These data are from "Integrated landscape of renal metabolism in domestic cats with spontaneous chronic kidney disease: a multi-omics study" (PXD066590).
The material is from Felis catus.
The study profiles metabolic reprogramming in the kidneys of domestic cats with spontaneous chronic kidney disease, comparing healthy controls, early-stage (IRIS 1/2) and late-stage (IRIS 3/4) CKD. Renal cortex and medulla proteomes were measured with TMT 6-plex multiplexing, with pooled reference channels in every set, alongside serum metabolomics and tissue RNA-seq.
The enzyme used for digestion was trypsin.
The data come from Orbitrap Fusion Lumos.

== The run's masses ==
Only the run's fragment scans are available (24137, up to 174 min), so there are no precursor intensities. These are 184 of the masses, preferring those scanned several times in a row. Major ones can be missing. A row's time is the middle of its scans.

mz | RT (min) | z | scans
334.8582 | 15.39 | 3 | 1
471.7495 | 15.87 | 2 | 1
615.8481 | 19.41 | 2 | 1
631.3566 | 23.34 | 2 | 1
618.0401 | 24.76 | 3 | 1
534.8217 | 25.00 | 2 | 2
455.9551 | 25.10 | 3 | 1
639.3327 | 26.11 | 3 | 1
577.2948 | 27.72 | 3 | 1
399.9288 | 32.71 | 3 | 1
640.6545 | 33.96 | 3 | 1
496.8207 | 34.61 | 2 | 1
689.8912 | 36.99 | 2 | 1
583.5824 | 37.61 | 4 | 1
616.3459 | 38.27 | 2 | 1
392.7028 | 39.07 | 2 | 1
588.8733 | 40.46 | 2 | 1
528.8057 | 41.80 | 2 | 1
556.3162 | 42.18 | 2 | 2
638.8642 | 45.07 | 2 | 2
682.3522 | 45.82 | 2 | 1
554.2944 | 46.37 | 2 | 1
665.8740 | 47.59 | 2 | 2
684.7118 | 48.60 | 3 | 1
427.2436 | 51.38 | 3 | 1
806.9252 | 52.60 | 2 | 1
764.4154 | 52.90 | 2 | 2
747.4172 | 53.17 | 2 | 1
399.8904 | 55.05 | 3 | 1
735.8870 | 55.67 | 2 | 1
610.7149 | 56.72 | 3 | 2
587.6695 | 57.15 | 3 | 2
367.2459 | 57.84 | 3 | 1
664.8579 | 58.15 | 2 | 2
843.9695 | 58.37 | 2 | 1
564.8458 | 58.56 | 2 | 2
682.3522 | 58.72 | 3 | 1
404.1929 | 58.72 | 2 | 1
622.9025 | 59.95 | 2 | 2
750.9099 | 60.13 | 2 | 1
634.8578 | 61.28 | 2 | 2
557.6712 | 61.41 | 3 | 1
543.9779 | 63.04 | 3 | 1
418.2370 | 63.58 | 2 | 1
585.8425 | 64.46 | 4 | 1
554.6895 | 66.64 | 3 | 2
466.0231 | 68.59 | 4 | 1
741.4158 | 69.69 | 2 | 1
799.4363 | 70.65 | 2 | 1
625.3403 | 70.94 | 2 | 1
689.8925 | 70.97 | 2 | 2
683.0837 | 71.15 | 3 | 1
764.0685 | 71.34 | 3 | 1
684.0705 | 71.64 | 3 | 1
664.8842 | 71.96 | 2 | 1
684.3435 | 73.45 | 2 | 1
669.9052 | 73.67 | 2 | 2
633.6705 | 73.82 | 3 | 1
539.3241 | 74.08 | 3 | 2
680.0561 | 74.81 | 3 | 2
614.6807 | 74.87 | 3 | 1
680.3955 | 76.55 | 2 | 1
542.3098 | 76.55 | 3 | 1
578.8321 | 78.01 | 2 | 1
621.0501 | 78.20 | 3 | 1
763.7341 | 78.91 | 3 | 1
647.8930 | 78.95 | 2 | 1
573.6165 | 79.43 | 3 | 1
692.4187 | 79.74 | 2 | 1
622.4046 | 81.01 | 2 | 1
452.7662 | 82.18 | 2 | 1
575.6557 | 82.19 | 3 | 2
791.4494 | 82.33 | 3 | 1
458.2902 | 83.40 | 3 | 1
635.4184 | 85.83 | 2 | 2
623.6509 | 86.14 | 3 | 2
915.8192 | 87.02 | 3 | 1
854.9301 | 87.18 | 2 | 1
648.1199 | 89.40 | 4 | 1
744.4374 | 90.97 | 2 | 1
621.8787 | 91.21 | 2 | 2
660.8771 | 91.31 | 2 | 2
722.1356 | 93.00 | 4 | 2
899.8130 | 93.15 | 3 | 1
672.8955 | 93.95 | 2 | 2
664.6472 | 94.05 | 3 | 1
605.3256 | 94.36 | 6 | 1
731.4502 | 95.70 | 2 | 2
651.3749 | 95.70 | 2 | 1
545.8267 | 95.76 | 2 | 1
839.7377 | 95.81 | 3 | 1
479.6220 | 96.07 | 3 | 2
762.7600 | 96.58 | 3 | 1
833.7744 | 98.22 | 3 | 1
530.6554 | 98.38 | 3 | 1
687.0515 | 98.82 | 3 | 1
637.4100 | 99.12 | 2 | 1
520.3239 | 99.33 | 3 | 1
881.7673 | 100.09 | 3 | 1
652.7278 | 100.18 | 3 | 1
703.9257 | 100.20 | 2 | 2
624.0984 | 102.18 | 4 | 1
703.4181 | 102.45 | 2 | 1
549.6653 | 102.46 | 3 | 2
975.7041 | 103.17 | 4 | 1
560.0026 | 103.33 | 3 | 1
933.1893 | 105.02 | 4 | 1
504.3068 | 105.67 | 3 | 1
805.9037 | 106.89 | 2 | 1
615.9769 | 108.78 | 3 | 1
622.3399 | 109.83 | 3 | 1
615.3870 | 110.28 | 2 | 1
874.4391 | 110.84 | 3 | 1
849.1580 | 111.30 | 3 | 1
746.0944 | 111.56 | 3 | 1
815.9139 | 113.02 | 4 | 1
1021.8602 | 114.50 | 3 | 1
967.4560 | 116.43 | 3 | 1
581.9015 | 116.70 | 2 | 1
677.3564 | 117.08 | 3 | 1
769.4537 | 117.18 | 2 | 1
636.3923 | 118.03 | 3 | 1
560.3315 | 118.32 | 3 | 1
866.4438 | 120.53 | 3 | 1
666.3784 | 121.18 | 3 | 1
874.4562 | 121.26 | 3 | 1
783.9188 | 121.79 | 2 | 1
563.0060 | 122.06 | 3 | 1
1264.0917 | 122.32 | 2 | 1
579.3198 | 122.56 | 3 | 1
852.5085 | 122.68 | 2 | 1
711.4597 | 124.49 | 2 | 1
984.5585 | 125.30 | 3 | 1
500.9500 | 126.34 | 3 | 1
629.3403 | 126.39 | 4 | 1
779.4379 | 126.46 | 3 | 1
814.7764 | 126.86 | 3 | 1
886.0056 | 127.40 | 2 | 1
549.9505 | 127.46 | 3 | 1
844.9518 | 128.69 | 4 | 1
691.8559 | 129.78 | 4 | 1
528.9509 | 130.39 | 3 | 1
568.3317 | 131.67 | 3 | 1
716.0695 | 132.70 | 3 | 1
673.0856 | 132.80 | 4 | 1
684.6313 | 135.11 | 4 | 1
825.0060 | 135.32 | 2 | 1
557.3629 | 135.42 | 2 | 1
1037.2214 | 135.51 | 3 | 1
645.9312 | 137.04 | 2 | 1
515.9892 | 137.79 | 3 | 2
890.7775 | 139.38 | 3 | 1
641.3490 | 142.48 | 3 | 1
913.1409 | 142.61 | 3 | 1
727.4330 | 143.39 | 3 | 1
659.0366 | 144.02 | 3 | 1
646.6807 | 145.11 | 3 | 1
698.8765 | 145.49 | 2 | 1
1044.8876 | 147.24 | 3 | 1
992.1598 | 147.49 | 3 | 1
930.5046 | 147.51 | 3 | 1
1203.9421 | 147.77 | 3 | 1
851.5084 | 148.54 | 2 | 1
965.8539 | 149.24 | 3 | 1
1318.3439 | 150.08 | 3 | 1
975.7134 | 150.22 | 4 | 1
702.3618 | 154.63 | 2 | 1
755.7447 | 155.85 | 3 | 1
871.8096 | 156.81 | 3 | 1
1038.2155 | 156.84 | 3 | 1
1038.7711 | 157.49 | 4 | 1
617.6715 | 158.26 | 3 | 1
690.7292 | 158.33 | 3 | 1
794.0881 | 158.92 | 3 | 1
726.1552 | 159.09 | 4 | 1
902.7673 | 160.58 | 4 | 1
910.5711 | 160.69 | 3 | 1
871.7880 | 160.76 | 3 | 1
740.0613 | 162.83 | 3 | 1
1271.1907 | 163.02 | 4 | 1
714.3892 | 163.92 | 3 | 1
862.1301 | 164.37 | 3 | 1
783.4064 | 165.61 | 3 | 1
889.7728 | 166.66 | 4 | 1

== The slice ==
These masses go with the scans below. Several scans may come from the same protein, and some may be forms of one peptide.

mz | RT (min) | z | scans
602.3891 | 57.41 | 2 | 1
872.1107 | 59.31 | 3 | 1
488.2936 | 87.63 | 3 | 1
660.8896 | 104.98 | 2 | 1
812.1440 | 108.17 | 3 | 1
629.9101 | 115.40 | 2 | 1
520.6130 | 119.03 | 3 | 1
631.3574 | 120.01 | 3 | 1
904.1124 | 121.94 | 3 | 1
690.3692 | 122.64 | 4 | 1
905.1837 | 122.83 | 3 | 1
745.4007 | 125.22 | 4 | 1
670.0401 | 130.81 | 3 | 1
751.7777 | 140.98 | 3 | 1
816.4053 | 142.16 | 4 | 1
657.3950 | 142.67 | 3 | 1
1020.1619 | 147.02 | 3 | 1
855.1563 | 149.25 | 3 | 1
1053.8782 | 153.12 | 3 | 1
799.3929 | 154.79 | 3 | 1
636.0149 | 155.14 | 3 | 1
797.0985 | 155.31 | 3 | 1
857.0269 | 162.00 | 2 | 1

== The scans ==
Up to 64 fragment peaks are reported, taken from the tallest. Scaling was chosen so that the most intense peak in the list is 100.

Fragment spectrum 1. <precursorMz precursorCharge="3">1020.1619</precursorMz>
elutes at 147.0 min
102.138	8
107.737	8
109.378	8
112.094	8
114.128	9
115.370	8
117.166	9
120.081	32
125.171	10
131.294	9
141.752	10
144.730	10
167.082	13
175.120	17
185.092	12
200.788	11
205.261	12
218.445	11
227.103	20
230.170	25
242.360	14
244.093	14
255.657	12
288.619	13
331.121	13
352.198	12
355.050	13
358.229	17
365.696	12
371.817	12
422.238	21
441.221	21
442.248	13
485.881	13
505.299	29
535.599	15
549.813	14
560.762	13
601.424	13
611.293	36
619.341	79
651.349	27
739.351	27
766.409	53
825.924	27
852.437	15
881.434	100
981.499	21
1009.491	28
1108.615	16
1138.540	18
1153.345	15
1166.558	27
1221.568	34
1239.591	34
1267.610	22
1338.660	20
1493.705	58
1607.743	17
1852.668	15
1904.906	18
Leading candidate: [+229.1629]-GAFNFDQETVINPETGEQIQSWYR
Posterior probability: 99%
Competing matches: n/a
Source protein: Dipeptidyl aminopeptidase III (P3H1, A0ABI8ASH2)
What each peak is: 881.434: b6, 619.341: b4, 1493.705: y12, 766.409: b5, 611.293: y4, 1221.568: b9-18, 1239.591: b9, 120.081: imm. F, 505.299: b3, 1009.491: b7, 1166.558: y9, 739.351: y5, 230.170: cleaved tag, 1267.610: y10, 981.499: a7, 1338.660: b10, 227.103: internal-PE, 1138.540: b8, 175.120: y1, 1607.743: y13, 358.229: b2, 852.437: y6, 244.093: internal-DQ

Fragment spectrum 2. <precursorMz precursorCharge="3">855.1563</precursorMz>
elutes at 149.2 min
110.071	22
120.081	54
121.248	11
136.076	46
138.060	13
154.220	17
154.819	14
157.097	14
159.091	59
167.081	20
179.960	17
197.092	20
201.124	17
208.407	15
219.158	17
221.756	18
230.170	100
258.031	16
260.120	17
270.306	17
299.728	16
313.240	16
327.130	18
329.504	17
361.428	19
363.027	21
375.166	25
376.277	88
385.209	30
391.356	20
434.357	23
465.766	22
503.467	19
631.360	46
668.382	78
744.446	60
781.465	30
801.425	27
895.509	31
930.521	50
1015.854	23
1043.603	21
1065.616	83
Leading candidate: K[+229.1629]GTDLWLGVDALGLNIYEK[+229.1629]
Posterior probability: 95%
Competing matches: n/a
Source protein: FERM domain-containing protein (EZR, A0ABI7YAT5)
What each peak is: 230.170: cleaved tag, 376.277: y1, 1065.616: y7, 668.382: y3, 744.446: b5, 159.091: imm. W, 930.521: b6, 136.076: imm. Y, 631.360: b4, 895.509: y5, 781.465: y4, 385.209: internal-LGVD, 465.766: b6^2, 1043.603: b7, 157.097: internal-GV

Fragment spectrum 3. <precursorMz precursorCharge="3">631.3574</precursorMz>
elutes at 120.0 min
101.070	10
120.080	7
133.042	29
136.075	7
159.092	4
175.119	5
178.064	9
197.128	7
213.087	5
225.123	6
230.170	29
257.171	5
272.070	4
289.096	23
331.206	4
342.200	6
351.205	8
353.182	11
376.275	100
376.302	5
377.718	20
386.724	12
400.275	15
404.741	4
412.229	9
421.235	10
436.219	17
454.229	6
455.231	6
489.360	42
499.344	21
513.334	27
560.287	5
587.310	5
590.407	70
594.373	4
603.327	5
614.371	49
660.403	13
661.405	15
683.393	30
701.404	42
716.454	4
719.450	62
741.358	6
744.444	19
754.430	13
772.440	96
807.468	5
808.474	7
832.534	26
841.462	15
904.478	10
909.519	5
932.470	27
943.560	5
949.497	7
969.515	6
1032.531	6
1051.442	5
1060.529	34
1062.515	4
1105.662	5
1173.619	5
Leading candidate: [+229.1629]-GLVDSAC[+57.0215]QLETLK[+229.1629]
Posterior probability: 99%
Competing matches: n/a
Source protein: Ribonuclease inhibitor (RNH1, A0ABI7W5Q9)
What each peak is: 376.275: y1, 772.440: b6, 590.407: y3, 719.450: y4, 614.371: b4, 701.404: b5, 489.360: y2, 1060.529: b8, 683.393: b5-18, 133.042: imm. C(cam), 230.170: cleaved tag, 932.470: b7, 832.534: y5, 289.096: internal-C[+57.0215]Q, 499.344: b3, 744.444: a6, 400.275: b2, 754.430: b6-18, 101.070: imm. Q, 904.478: a7, 1032.531: a8, 1173.619: b9, 943.560: y6-17

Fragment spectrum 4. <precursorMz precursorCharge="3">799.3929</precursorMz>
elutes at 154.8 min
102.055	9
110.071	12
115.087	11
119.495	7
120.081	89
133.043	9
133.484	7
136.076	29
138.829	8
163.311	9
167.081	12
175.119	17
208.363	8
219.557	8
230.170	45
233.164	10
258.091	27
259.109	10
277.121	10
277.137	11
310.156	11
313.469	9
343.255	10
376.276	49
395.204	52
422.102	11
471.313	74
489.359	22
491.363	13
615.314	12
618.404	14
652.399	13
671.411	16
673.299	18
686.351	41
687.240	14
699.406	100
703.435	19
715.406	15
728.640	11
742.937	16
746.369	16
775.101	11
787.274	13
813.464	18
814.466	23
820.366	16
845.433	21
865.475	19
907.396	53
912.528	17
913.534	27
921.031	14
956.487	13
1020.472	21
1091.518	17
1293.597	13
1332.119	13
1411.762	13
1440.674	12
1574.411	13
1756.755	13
Leading candidate: [+229.1629]-AGIPMPC[+57.0215]FTTALSFYDGYR
Posterior probability: 99%
Competing matches: n/a
Source protein: 6-phosphogluconate dehydrogenase, decarboxylating (PGD, A0ABI8A0Y7)
What each peak is: 699.406: b5, 120.081: imm. F, 471.313: b3, 907.396: y7, 395.204: y3, 230.170: cleaved tag, 136.076: imm. Y, 258.091: internal-PC[+57.0215], 1020.472: y8, 673.299: y5, 1091.518: y9, 175.119: y1, 671.411: a5, 820.366: y6, 1293.597: y11, 956.487: b7, 1440.674: y12, 133.043: imm. C(cam)

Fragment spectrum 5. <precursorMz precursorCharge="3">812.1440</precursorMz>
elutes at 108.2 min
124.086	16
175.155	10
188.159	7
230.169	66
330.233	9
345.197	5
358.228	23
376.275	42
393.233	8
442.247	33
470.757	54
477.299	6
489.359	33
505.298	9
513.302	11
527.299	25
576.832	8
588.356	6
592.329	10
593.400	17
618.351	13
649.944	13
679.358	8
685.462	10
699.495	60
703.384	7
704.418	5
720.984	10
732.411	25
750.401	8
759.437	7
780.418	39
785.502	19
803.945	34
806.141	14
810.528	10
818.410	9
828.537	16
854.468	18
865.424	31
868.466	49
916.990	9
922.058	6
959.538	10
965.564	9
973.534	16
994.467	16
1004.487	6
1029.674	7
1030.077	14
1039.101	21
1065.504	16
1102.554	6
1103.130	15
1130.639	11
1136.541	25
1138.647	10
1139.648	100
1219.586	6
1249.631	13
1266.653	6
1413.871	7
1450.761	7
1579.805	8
Leading candidate: no reliable match

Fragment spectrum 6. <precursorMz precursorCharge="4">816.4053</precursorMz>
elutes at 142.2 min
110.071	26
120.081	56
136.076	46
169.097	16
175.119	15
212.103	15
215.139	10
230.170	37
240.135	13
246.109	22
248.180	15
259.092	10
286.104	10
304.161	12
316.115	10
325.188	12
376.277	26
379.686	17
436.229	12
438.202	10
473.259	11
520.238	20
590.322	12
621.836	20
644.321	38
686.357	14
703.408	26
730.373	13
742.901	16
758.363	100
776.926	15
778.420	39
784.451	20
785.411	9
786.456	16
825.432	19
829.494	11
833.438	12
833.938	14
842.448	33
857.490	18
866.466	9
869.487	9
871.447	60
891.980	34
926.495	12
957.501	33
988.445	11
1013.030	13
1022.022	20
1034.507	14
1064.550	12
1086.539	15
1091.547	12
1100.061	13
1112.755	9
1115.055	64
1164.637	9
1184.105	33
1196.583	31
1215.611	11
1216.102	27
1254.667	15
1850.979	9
Leading candidate: [+229.1629]-EGGGNNLYGEEMVQALEHLK[+229.1629]DSEER
Posterior probability: 99%
Competing matches: n/a
Source protein: Glutathione synthetase (GSS, A0ABI8A7W8)
What each peak is: 758.363: b6, 1115.055: y17^2, 871.447: b7, 136.076: imm. Y, 778.420: y11^2, 644.321: b5, 230.170: cleaved tag, 891.980: y13^2, 957.501: y14^2, 842.448: y12^2, 1196.583: y18^2, 110.071: imm. H, 520.238: y4, 621.836: y8^2, 1022.022: y15^2, 742.901: y10^2, 1086.539: y16^2, 175.119: y1, 686.357: y9^2, 1034.507: b8, 833.938: y12-17^2, 730.373: a6, 304.161: y2, 833.438: y12-18^2, 473.259: b3, 259.092: internal-EE, 316.115: internal-GEE

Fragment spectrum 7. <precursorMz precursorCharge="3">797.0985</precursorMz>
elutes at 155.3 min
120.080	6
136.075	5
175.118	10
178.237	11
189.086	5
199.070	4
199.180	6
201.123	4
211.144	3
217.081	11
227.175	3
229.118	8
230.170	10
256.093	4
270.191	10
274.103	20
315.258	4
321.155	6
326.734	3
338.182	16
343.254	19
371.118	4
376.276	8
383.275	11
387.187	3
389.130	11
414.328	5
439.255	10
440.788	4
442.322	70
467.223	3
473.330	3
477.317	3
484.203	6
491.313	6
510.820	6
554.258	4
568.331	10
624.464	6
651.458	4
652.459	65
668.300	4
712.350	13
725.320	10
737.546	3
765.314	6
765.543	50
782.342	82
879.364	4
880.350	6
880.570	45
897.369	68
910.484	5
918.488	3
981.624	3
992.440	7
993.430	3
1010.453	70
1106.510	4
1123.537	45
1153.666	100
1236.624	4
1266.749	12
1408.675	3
Leading candidate: [+229.1629]-LVPLLDTGDIIIDGGNSEYR
Posterior probability: 99%
Competing matches: n/a
Source protein: 6-phosphogluconate dehydrogenase, decarboxylating (PGD, A0ABI8A0Y7)
What each peak is: 1153.666: b9, 782.342: y7, 442.322: b2, 1010.453: y9, 897.369: y8, 652.459: b4, 765.543: b5, 1123.537: y10, 880.570: b6, 274.103: internal-DTG, 343.254: b1, 338.182: y2, 1266.749: b10, 389.130: internal-DTGD, 217.081: internal-DT, 175.118: y1, 439.255: internal-PLLD, 725.320: y6, 230.170: cleaved tag, 229.118: internal-LD, 992.440: y9-18, 624.464: a4, 199.180: internal-LL-28, 880.350: y8-17, 765.314: y7-17, 321.155: y2-17, 136.075: imm. Y, 414.328: a2, 189.086: internal-DT-28, 201.123: internal-LD-28, 256.093: internal-DTG-18, 199.070: internal-DT-18, 668.300: y5, 1236.624: y11, 879.364: y8-18, 1106.510: y10-17, 315.258: a1, 554.258: y4, 737.546: a5, 227.175: internal-LL, 993.430: y9-17, 1408.675: y13, 467.223: y3, 981.624: b7, 211.144: internal-PL, 387.187: internal-LDTG

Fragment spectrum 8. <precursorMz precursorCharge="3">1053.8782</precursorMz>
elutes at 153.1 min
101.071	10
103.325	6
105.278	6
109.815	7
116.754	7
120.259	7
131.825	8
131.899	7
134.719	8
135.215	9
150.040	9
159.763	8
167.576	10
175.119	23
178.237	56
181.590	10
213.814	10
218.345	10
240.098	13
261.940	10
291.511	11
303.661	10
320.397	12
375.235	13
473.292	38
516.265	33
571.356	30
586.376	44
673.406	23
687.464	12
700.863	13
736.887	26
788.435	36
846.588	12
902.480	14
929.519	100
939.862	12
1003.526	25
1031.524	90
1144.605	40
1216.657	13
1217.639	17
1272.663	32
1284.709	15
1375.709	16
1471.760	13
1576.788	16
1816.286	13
Leading candidate: [+229.1629]-SGVISDNELQQALSNGTWTPFNPVTVR
Posterior probability: 99%
Competing matches: n/a
Source protein: EF-hand domain-containing protein (ABHD5, A0ABI7VPQ4)
What each peak is: 929.519: y8, 1031.524: b8, 586.376: b4, 1144.605: b9, 473.292: b3, 788.435: b6, 1272.663: b10, 571.356: y5, 1003.526: a8, 673.406: b5, 175.119: y1, 902.480: b7, 1216.657: y10, 375.235: y3, 1471.760: b12, 101.071: imm. Q

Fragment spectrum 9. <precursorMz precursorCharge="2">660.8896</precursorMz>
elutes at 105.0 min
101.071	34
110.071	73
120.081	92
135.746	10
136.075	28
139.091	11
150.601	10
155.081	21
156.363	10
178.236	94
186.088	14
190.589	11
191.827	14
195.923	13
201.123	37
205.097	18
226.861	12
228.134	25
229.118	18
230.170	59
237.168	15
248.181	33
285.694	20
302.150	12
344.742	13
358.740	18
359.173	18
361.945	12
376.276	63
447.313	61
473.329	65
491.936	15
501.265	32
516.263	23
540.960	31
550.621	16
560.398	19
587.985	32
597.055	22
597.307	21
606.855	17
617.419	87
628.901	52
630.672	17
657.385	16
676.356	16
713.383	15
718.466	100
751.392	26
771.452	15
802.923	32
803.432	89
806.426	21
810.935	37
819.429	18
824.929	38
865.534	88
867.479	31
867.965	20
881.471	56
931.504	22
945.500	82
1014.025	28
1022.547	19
Leading candidate: unidentified

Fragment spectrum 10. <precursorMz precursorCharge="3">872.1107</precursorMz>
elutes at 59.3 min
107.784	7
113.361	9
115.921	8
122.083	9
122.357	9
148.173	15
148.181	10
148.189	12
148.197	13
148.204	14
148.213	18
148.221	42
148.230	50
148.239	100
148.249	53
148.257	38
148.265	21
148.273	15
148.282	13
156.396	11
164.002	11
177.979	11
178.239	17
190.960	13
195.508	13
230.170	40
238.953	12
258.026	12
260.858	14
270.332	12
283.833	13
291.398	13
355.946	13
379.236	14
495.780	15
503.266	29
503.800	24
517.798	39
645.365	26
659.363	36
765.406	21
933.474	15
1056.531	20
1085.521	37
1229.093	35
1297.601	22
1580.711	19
Leading candidate: [+229.1629]-ASDSSK[+229.1629]PWPDATTYTAGSASR
Posterior probability: 60%
Competing matches: n/a
Source protein: Thyroid hormone receptor associated protein 3 (THRAP3, A0ABI7YUA9), if the peptide is right
What each peak is: 230.170: cleaved tag, 517.798: b6^2, 1085.521: y11, 659.363: b8^2, 503.266: b3, 1297.601: y13, 765.406: b10^2, 1056.531: y18^2

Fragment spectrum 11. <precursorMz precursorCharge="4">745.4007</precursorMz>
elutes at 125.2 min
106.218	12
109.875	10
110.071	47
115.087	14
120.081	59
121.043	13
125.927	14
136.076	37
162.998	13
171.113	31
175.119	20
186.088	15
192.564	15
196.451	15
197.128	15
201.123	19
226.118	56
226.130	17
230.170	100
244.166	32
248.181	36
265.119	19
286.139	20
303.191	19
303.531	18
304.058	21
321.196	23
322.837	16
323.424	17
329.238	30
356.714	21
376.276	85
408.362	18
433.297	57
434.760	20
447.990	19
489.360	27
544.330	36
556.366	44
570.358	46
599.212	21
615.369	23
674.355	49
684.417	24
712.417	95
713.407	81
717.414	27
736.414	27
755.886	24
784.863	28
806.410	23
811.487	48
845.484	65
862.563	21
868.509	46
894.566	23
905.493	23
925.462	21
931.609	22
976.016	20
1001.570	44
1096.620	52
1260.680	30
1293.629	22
Leading candidate: [+42.0106]-SK[+229.1629]GPAVGIDLGTTYSC[+57.0215]VGVFQHGK[+229.1629]
Posterior probability: 99%
Competing matches: n/a
Source protein: Heat shock protein family A (Hsp70) member 8 (HSPA8, A0ABI7YYV4)
What each peak is: 230.170: cleaved tag, 712.417: b5, 376.276: y1, 845.484: y5, 120.081: imm. F, 433.297: y2, 226.118: internal-GPA, 1096.620: b9, 674.355: y10^2, 811.487: b6, 110.071: imm. H, 570.358: y3, 868.509: b7, 1001.570: y7, 136.076: imm. Y, 544.330: b3, 171.113: internal-AV, 1260.680: y9, 755.886: y11^2, 321.196: b4^2, 806.410: y12^2, 356.714: b5^2, 286.139: internal-GID, 434.760: b7^2, 265.119: internal-TY

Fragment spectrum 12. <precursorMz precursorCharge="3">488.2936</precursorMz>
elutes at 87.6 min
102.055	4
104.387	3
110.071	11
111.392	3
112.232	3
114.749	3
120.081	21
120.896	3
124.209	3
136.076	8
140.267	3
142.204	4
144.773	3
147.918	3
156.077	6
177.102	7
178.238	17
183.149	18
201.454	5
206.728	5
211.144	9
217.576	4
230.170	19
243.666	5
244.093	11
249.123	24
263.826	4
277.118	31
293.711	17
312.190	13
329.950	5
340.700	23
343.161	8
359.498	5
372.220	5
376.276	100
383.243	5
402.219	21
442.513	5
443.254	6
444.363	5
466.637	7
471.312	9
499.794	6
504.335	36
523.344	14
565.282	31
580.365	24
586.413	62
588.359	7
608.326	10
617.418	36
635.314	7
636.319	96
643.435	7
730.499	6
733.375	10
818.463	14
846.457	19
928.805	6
Leading candidate: [+229.1629]-GDYAPILQK[+229.1629]
Posterior probability: 99%
Competing matches: n/a
Source protein: Dipeptidyl aminopeptidase III (P3H1, A0ABI8ASH2)
What each peak is: 376.276: y1, 636.319: b4, 504.335: y2, 617.418: y3, 565.282: b3, 402.219: b2, 846.457: b6, 230.170: cleaved tag, 183.149: internal-PI-28, 818.463: a6, 608.326: a4, 733.375: b5, 211.144: internal-PI, 136.076: imm. Y, 730.499: y4

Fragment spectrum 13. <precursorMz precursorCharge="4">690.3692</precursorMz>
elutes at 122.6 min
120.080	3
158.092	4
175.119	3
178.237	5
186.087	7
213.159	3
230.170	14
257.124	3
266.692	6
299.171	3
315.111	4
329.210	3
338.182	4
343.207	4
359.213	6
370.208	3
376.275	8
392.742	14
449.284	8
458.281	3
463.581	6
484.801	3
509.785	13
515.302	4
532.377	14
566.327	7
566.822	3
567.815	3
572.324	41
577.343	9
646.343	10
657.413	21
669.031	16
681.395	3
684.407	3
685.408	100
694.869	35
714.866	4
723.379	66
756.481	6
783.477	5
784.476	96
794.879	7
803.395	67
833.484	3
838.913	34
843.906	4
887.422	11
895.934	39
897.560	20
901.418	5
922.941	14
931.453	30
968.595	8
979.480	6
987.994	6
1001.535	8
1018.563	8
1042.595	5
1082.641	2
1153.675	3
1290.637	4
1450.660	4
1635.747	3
Leading candidate: [+229.1629]-EVGGIVLANAC[+57.0215]GPC[+57.0215]IGQWDRK[+229.1629]
Posterior probability: 99%
Competing matches: n/a
Source protein: Aconitate hydratase, mitochondrial (ACO2, A0ABI8ADN6)
What each peak is: 685.408: b5, 784.476: b6, 803.395: y11^2, 723.379: y10^2, 572.324: b4, 895.934: y13^2, 694.869: y9^2, 838.913: y12^2, 931.453: y14^2, 657.413: a5, 897.560: b7, 922.941: y14-17^2, 230.170: cleaved tag, 532.377: y2, 509.785: y6^2, 887.422: y13-17^2, 646.343: y8^2, 968.595: b8, 1018.563: y6, 1001.535: y6-17, 376.275: y1, 566.327: y7^2, 186.087: internal-AN, 794.879: y11-17^2, 987.994: y15^2, 266.692: y2^2, 359.213: b1, 979.480: y15-17^2, 756.481: a6, 463.581: y9^3, 714.866: y10-17^2, 515.302: b3, 315.111: internal-C[+57.0215]GP, 158.092: internal-AN-28, 213.159: internal-IV, 458.281: b2, 257.124: internal-ANA, 299.171: internal-LAN, 370.208: internal-LANA, 833.484: y4, 1153.675: b10, 1082.641: b9

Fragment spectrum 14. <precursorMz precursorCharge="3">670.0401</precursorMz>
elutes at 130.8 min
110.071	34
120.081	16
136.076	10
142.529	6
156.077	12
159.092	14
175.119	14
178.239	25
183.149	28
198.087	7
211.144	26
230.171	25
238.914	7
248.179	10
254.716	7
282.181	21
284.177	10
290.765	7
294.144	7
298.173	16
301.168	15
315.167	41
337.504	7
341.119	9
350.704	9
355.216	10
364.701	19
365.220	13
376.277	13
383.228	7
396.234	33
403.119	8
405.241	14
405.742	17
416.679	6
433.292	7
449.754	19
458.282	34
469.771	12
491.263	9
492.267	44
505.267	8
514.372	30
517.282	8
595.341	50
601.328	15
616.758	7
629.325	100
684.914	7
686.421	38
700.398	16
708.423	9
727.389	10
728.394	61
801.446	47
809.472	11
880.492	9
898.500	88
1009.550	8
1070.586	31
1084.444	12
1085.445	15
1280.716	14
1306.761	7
Leading candidate: [+229.1629]-FDHVPLATPN[+0.9840]GDILIR
Posterior probability: 99%
Competing matches: n/a
Source protein: ATP binding cassette subfamily D member 3 (ABCD3, A0ABI7Y363)
What each peak is: 629.325: b3, 898.500: y8, 728.394: b4, 801.446: y7, 492.267: b2, 315.167: b3^2, 686.421: y6, 110.071: imm. H, 1070.586: y10, 514.372: y4, 183.149: internal-PL-28, 211.144: internal-PL, 230.171: cleaved tag, 282.181: internal-PLA, 364.701: b4^2, 449.754: y8^2, 700.398: a4, 120.081: imm. F, 601.328: a3, 1280.716: y12, 175.119: y1, 469.771: b6^2, 880.492: y8-18, 383.228: internal-PLAT

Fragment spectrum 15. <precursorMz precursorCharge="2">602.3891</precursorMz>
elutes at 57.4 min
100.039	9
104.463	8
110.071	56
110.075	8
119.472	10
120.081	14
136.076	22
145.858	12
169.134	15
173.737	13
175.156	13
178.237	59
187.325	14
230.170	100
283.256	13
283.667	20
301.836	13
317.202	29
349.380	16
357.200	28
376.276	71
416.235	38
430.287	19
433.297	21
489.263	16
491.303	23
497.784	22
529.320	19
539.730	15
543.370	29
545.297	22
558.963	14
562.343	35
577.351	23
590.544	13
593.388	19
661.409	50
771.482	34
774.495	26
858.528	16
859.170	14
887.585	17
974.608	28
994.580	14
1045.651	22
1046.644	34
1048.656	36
Leading candidate: [+229.1629]-SLIVEGK[+229.1629]
Posterior probability: 85%
Competing matches: [+229.1629]-SILVEGK[+229.1629] (prob. 10%)
Source protein: DEK-C domain-containing protein (DEK, A0ABI7Z891)
What each peak is (first sequence): 230.170: cleaved tag, 376.276: y1, 661.409: y4, 562.343: y3, 771.482: b5, 317.202: b1, 543.370: b3, 774.495: y5, 433.297: y2, 593.388: prec-18^2, 430.287: b2, 887.585: y6

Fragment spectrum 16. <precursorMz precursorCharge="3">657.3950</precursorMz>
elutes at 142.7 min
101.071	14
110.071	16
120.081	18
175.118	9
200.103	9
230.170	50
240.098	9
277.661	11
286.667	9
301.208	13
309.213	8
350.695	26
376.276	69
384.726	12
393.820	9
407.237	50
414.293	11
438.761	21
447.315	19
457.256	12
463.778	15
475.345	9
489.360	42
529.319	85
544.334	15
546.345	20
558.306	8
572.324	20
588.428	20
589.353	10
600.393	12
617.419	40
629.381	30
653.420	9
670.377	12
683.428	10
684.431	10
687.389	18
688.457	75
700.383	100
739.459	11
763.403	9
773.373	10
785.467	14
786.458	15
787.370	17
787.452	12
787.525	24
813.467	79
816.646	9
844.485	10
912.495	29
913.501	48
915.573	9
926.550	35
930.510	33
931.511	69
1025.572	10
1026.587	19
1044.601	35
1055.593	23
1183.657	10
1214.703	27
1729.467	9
Leading candidate: [+229.1629]-SPSAQLLEQVAQLK[+229.1629]
Posterior probability: 99%
Competing matches: n/a
Source protein: Dynactin subunit 1 (DCTN1, A0ABI7YC85)
What each peak is: 700.383: b5, 813.467: b6, 688.457: y4, 376.276: y1, 230.170: cleaved tag, 489.360: y2, 617.419: y3, 926.550: b7, 787.525: y5, 1055.593: b8, 572.324: b4, 544.334: a4, 101.071: imm. Q, 785.467: a6, 600.393: y3-17, 1183.657: b9, 309.213: y3^2

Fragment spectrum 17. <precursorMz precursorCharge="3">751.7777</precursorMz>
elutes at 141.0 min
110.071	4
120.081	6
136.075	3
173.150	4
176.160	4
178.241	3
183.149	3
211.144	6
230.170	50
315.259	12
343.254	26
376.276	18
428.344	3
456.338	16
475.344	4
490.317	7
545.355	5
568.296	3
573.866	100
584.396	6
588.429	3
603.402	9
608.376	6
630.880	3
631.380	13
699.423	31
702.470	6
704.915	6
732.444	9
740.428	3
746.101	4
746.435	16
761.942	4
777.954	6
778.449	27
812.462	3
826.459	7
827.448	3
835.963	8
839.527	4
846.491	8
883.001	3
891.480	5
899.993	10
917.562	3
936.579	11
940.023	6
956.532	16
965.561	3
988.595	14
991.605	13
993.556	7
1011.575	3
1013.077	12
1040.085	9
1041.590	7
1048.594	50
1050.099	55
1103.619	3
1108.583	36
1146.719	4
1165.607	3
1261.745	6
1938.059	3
Leading candidate: [+229.1629]-LLQDFFNGK[+229.1629]ELNK[+229.1629]
Posterior probability: 99%
Competing matches: n/a
Source protein: Heat shock protein family A (Hsp70) member 8 (HSPA8, A0ABI7YYV4)
What each peak is: 573.866: y6^2, 230.170: cleaved tag, 699.423: b4, 343.254: b1, 376.276: y1, 456.338: b2, 315.259: a1, 603.402: y3, 732.444: y4, 846.491: b5, 826.459: y10-18^2, 490.317: y2, 993.556: b6, 777.954: y9^2, 120.081: imm. F, 584.396: b3, 545.355: y5^2, 1146.719: y6, 746.101: prec-17^3, 428.344: a2, 965.561: a6, 630.880: y7^2

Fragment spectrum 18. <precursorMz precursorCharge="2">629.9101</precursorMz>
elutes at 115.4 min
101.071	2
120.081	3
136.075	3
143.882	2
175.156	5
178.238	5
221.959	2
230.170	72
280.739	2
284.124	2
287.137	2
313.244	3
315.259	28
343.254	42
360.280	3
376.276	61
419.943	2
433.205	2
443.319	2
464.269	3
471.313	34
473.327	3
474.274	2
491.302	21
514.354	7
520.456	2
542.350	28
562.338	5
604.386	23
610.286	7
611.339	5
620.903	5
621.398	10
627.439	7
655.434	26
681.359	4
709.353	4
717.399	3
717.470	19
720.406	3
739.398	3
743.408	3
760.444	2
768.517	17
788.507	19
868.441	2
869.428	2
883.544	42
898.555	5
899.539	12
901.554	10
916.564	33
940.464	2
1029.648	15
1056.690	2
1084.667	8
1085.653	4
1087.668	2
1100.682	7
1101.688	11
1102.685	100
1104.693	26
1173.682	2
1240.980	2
Leading candidate: [+229.1629]-IQALLDK[+229.1629]
Posterior probability: 99%
Competing matches: n/a
Source protein: Catalase (CAT, A0ABI7Z787)
What each peak is: 230.170: cleaved tag, 376.276: y1, 343.254: b1, 883.544: b6, 471.313: b2, 916.564: y6, 542.350: b3, 315.259: a1, 655.434: b4, 604.386: y3, 491.302: y2, 717.470: y4, 788.507: y5, 768.517: b5, 899.539: y6-17, 621.398: prec-17^2, 627.439: a4, 514.354: a3, 898.555: y6-18, 620.903: prec-18^2, 474.274: y2-17, 443.319: a2, 101.071: imm. Q

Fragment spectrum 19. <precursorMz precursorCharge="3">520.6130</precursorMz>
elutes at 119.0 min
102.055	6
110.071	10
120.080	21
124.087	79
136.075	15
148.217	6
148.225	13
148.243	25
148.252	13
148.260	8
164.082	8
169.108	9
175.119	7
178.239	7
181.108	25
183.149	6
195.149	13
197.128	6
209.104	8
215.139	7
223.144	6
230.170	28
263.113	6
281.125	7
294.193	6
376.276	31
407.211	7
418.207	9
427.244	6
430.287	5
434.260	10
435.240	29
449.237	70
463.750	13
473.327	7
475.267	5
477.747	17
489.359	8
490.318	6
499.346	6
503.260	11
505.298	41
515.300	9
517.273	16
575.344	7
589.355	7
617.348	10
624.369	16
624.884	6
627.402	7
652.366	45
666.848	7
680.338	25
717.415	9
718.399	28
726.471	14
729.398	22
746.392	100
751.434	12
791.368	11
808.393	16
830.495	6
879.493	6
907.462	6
Leading candidate: unidentified
Some peaks fit a peptide that may have been co-isolated: [+229.1629]-GFAFVQYVNER, charge 3, m/z 520.28; its peaks: 175.119: y1, 418.207: y3, 434.260: b2, 505.298: b3, 517.273: y4, 652.366: b4, 680.338: y5, 751.434: b5, 808.393: y6, 879.493: b6, 907.462: y7

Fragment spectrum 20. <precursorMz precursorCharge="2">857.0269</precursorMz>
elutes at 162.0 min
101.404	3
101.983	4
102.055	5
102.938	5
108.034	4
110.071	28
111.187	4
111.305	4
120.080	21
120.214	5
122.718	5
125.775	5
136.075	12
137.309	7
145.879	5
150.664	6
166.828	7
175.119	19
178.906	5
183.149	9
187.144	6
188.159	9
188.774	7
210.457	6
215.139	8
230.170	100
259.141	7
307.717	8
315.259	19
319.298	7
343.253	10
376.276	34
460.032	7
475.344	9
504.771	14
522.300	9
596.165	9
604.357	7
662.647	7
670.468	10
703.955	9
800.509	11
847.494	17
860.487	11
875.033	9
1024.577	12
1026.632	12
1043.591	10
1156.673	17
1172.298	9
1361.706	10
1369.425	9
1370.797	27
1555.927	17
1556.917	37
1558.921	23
Leading candidate: [+229.1629]-ISGSILNELIGLVR
Posterior probability: 90%
Competing matches: n/a
Source protein: TATA-binding protein interacting (TIP20) domain-containing protein (CAND1, A0ABI7XIP5)
What each peak is: 230.170: cleaved tag, 1370.797: y13, 175.119: y1, 315.259: a1, 1156.673: b9, 1026.632: y9, 800.509: b6, 343.253: b1, 670.468: y6, 1043.591: b8, 102.055: imm. E

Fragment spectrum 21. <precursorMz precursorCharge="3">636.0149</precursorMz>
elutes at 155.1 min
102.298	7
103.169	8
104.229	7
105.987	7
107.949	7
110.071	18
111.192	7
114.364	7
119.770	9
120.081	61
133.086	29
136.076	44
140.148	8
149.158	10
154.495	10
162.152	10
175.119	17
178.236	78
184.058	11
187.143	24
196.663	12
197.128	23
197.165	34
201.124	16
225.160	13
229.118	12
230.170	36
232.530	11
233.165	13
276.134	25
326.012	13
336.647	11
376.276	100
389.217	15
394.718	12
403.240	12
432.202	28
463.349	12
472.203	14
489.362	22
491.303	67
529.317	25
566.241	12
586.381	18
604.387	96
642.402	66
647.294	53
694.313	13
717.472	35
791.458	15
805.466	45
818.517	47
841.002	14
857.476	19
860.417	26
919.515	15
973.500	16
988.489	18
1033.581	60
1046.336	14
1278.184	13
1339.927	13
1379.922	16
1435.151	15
Leading candidate: [+229.1629]-GLELYLDLLSQPC[+57.0215]R
Posterior probability: 99%
Competing matches: n/a
Source protein: glutathione transferase (A0ABI7ZEY2)
What each peak is: 642.402: b4, 1033.581: b7, 647.294: y5, 805.466: b5, 136.076: imm. Y, 230.170: cleaved tag, 432.202: y3, 529.317: b3, 988.489: y8, 175.119: y1

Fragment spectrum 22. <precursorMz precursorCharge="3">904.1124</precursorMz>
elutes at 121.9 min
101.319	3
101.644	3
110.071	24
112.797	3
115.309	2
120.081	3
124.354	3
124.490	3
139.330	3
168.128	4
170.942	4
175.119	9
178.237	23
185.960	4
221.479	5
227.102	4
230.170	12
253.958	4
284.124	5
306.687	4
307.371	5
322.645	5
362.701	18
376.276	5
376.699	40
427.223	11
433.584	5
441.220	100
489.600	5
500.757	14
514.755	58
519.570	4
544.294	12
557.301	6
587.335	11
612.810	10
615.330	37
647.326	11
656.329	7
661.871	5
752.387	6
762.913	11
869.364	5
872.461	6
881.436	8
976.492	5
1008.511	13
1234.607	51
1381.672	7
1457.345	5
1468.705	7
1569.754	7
Leading candidate: [+229.1629]-EANAHEFITSFPEGYNTIVGER
Posterior probability: 99%
Competing matches: n/a
Source protein: Mitochondrial potassium channel ATP-binding subunit (ABCB8, A0ABI7ZVU4)
What each peak is: 441.220: b6^2, 514.755: b7^2, 1234.607: y11, 376.699: b5^2, 615.330: b4, 110.071: imm. H, 1008.511: y9, 230.170: cleaved tag, 544.294: b3, 587.335: a4, 612.810: b9-18^2, 175.119: y1, 881.436: b6, 1468.705: y13, 1569.754: y14, 1381.672: y12, 656.329: b10-18^2, 752.387: b5, 284.124: internal-PEG, 227.102: internal-PE, 120.081: imm. F

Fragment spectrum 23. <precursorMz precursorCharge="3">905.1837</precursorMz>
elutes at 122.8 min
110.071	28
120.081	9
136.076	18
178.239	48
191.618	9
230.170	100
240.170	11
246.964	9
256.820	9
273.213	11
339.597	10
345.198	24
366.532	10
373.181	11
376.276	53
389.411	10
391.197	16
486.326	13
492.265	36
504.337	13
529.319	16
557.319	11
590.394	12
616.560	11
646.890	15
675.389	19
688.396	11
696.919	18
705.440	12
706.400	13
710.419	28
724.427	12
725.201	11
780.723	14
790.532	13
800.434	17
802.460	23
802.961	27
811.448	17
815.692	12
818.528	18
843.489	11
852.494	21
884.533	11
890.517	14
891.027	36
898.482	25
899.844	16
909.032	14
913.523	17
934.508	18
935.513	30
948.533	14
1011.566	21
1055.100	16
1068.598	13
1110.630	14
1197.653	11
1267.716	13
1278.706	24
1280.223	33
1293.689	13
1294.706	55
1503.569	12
Leading candidate: [+229.1629]-DFITLDK[+229.1629]QPSVLSSGYQK[+229.1629]
Posterior probability: 99%
Competing matches: n/a
Source protein: Torsin-1A-interacting protein 1 (TOR1AIP1, A0ABI7WCU7)
What each peak is: 230.170: cleaved tag, 1294.706: y10, 376.276: y1, 492.265: b2, 710.419: b8^2, 802.961: b10^2 iso1, 898.482: y6, 345.198: b1, 802.460: b10^2, 1011.566: y7, 934.508: b6, 136.076: imm. Y, 811.448: y5, 1055.100: y15^2, 890.517: y12^2, 1110.630: y8, 486.326: y2-18, 504.337: y2, 706.400: b4, 724.427: y4, 688.396: b4-18, 843.489: b11-17^2, 1197.653: y9, 120.081: imm. F

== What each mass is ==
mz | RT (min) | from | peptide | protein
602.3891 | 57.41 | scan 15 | [+229.1629]-SLIVEGK[+229.1629] | DEK
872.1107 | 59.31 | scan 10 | [+229.1629]-ASDSSK[+229.1629]PWPDATTYTAGSASR (uncertain) | THRAP3, if the peptide is right
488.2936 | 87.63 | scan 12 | [+229.1629]-GDYAPILQK[+229.1629] | P3H1
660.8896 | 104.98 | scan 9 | unlabelled | -
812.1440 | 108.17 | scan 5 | unlabelled | -
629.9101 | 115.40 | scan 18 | [+229.1629]-IQALLDK[+229.1629] | CAT
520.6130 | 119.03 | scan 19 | unlabelled | -
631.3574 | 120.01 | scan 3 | [+229.1629]-GLVDSAC[+57.0215]QLETLK[+229.1629] | RNH1
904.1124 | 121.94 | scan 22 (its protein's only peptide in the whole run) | [+229.1629]-EANAHEFITSFPEGYNTIVGER | ABCB8 (rests on one peptide)
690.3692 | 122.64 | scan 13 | [+229.1629]-EVGGIVLANAC[+57.0215]GPC[+57.0215]IGQWDRK[+229.1629] | ACO2
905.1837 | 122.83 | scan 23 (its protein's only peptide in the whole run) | [+229.1629]-DFITLDK[+229.1629]QPSVLSSGYQK[+229.1629] | TOR1AIP1 (rests on one peptide)
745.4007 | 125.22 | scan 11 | [+42.0106]-SK[+229.1629]GPAVGIDLGTTYSC[+57.0215]VGVFQHGK[+229.1629] | HSPA8
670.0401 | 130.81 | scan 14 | [+229.1629]-FDHVPLATPN[+0.9840]GDILIR | ABCD3
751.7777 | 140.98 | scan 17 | [+229.1629]-LLQDFFNGK[+229.1629]ELNK[+229.1629] | HSPA8
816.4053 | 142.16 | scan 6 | [+229.1629]-EGGGNNLYGEEMVQALEHLK[+229.1629]DSEER | GSS
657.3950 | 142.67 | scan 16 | [+229.1629]-SPSAQLLEQVAQLK[+229.1629] | DCTN1
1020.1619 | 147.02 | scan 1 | [+229.1629]-GAFNFDQETVINPETGEQIQSWYR | P3H1
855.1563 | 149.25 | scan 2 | K[+229.1629]GTDLWLGVDALGLNIYEK[+229.1629] | EZR
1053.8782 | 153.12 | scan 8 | [+229.1629]-SGVISDNELQQALSNGTWTPFNPVTVR | ABHD5
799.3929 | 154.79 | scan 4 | [+229.1629]-AGIPMPC[+57.0215]FTTALSFYDGYR | PGD
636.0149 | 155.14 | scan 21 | [+229.1629]-GLELYLDLLSQPC[+57.0215]R | glutathione transferase (A0ABI7ZEY2)
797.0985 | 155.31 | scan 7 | [+229.1629]-LVPLLDTGDIIIDGGNSEYR | PGD
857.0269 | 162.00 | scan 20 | [+229.1629]-ISGSILNELIGLVR | CAND1

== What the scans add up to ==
- Scans 1 and 12: 2 peptides of Dipeptidyl aminopeptidase III (P3H1, A0ABI8ASH2). These scans cover residues 351-359 and 569-592 of its 839 residues.
- Scans 4 and 7: 2 peptides of 6-phosphogluconate dehydrogenase, decarboxylating (PGD, A0ABI8A0Y7). These scans cover residues 88-107 and 416-434 of its 483 residues.
- Scans 11 and 17: 2 peptides of Heat shock protein family A (Hsp70) member 8 (HSPA8, A0ABI7YYV4). These scans cover residues 11-34 and 358-370 of its 655 residues.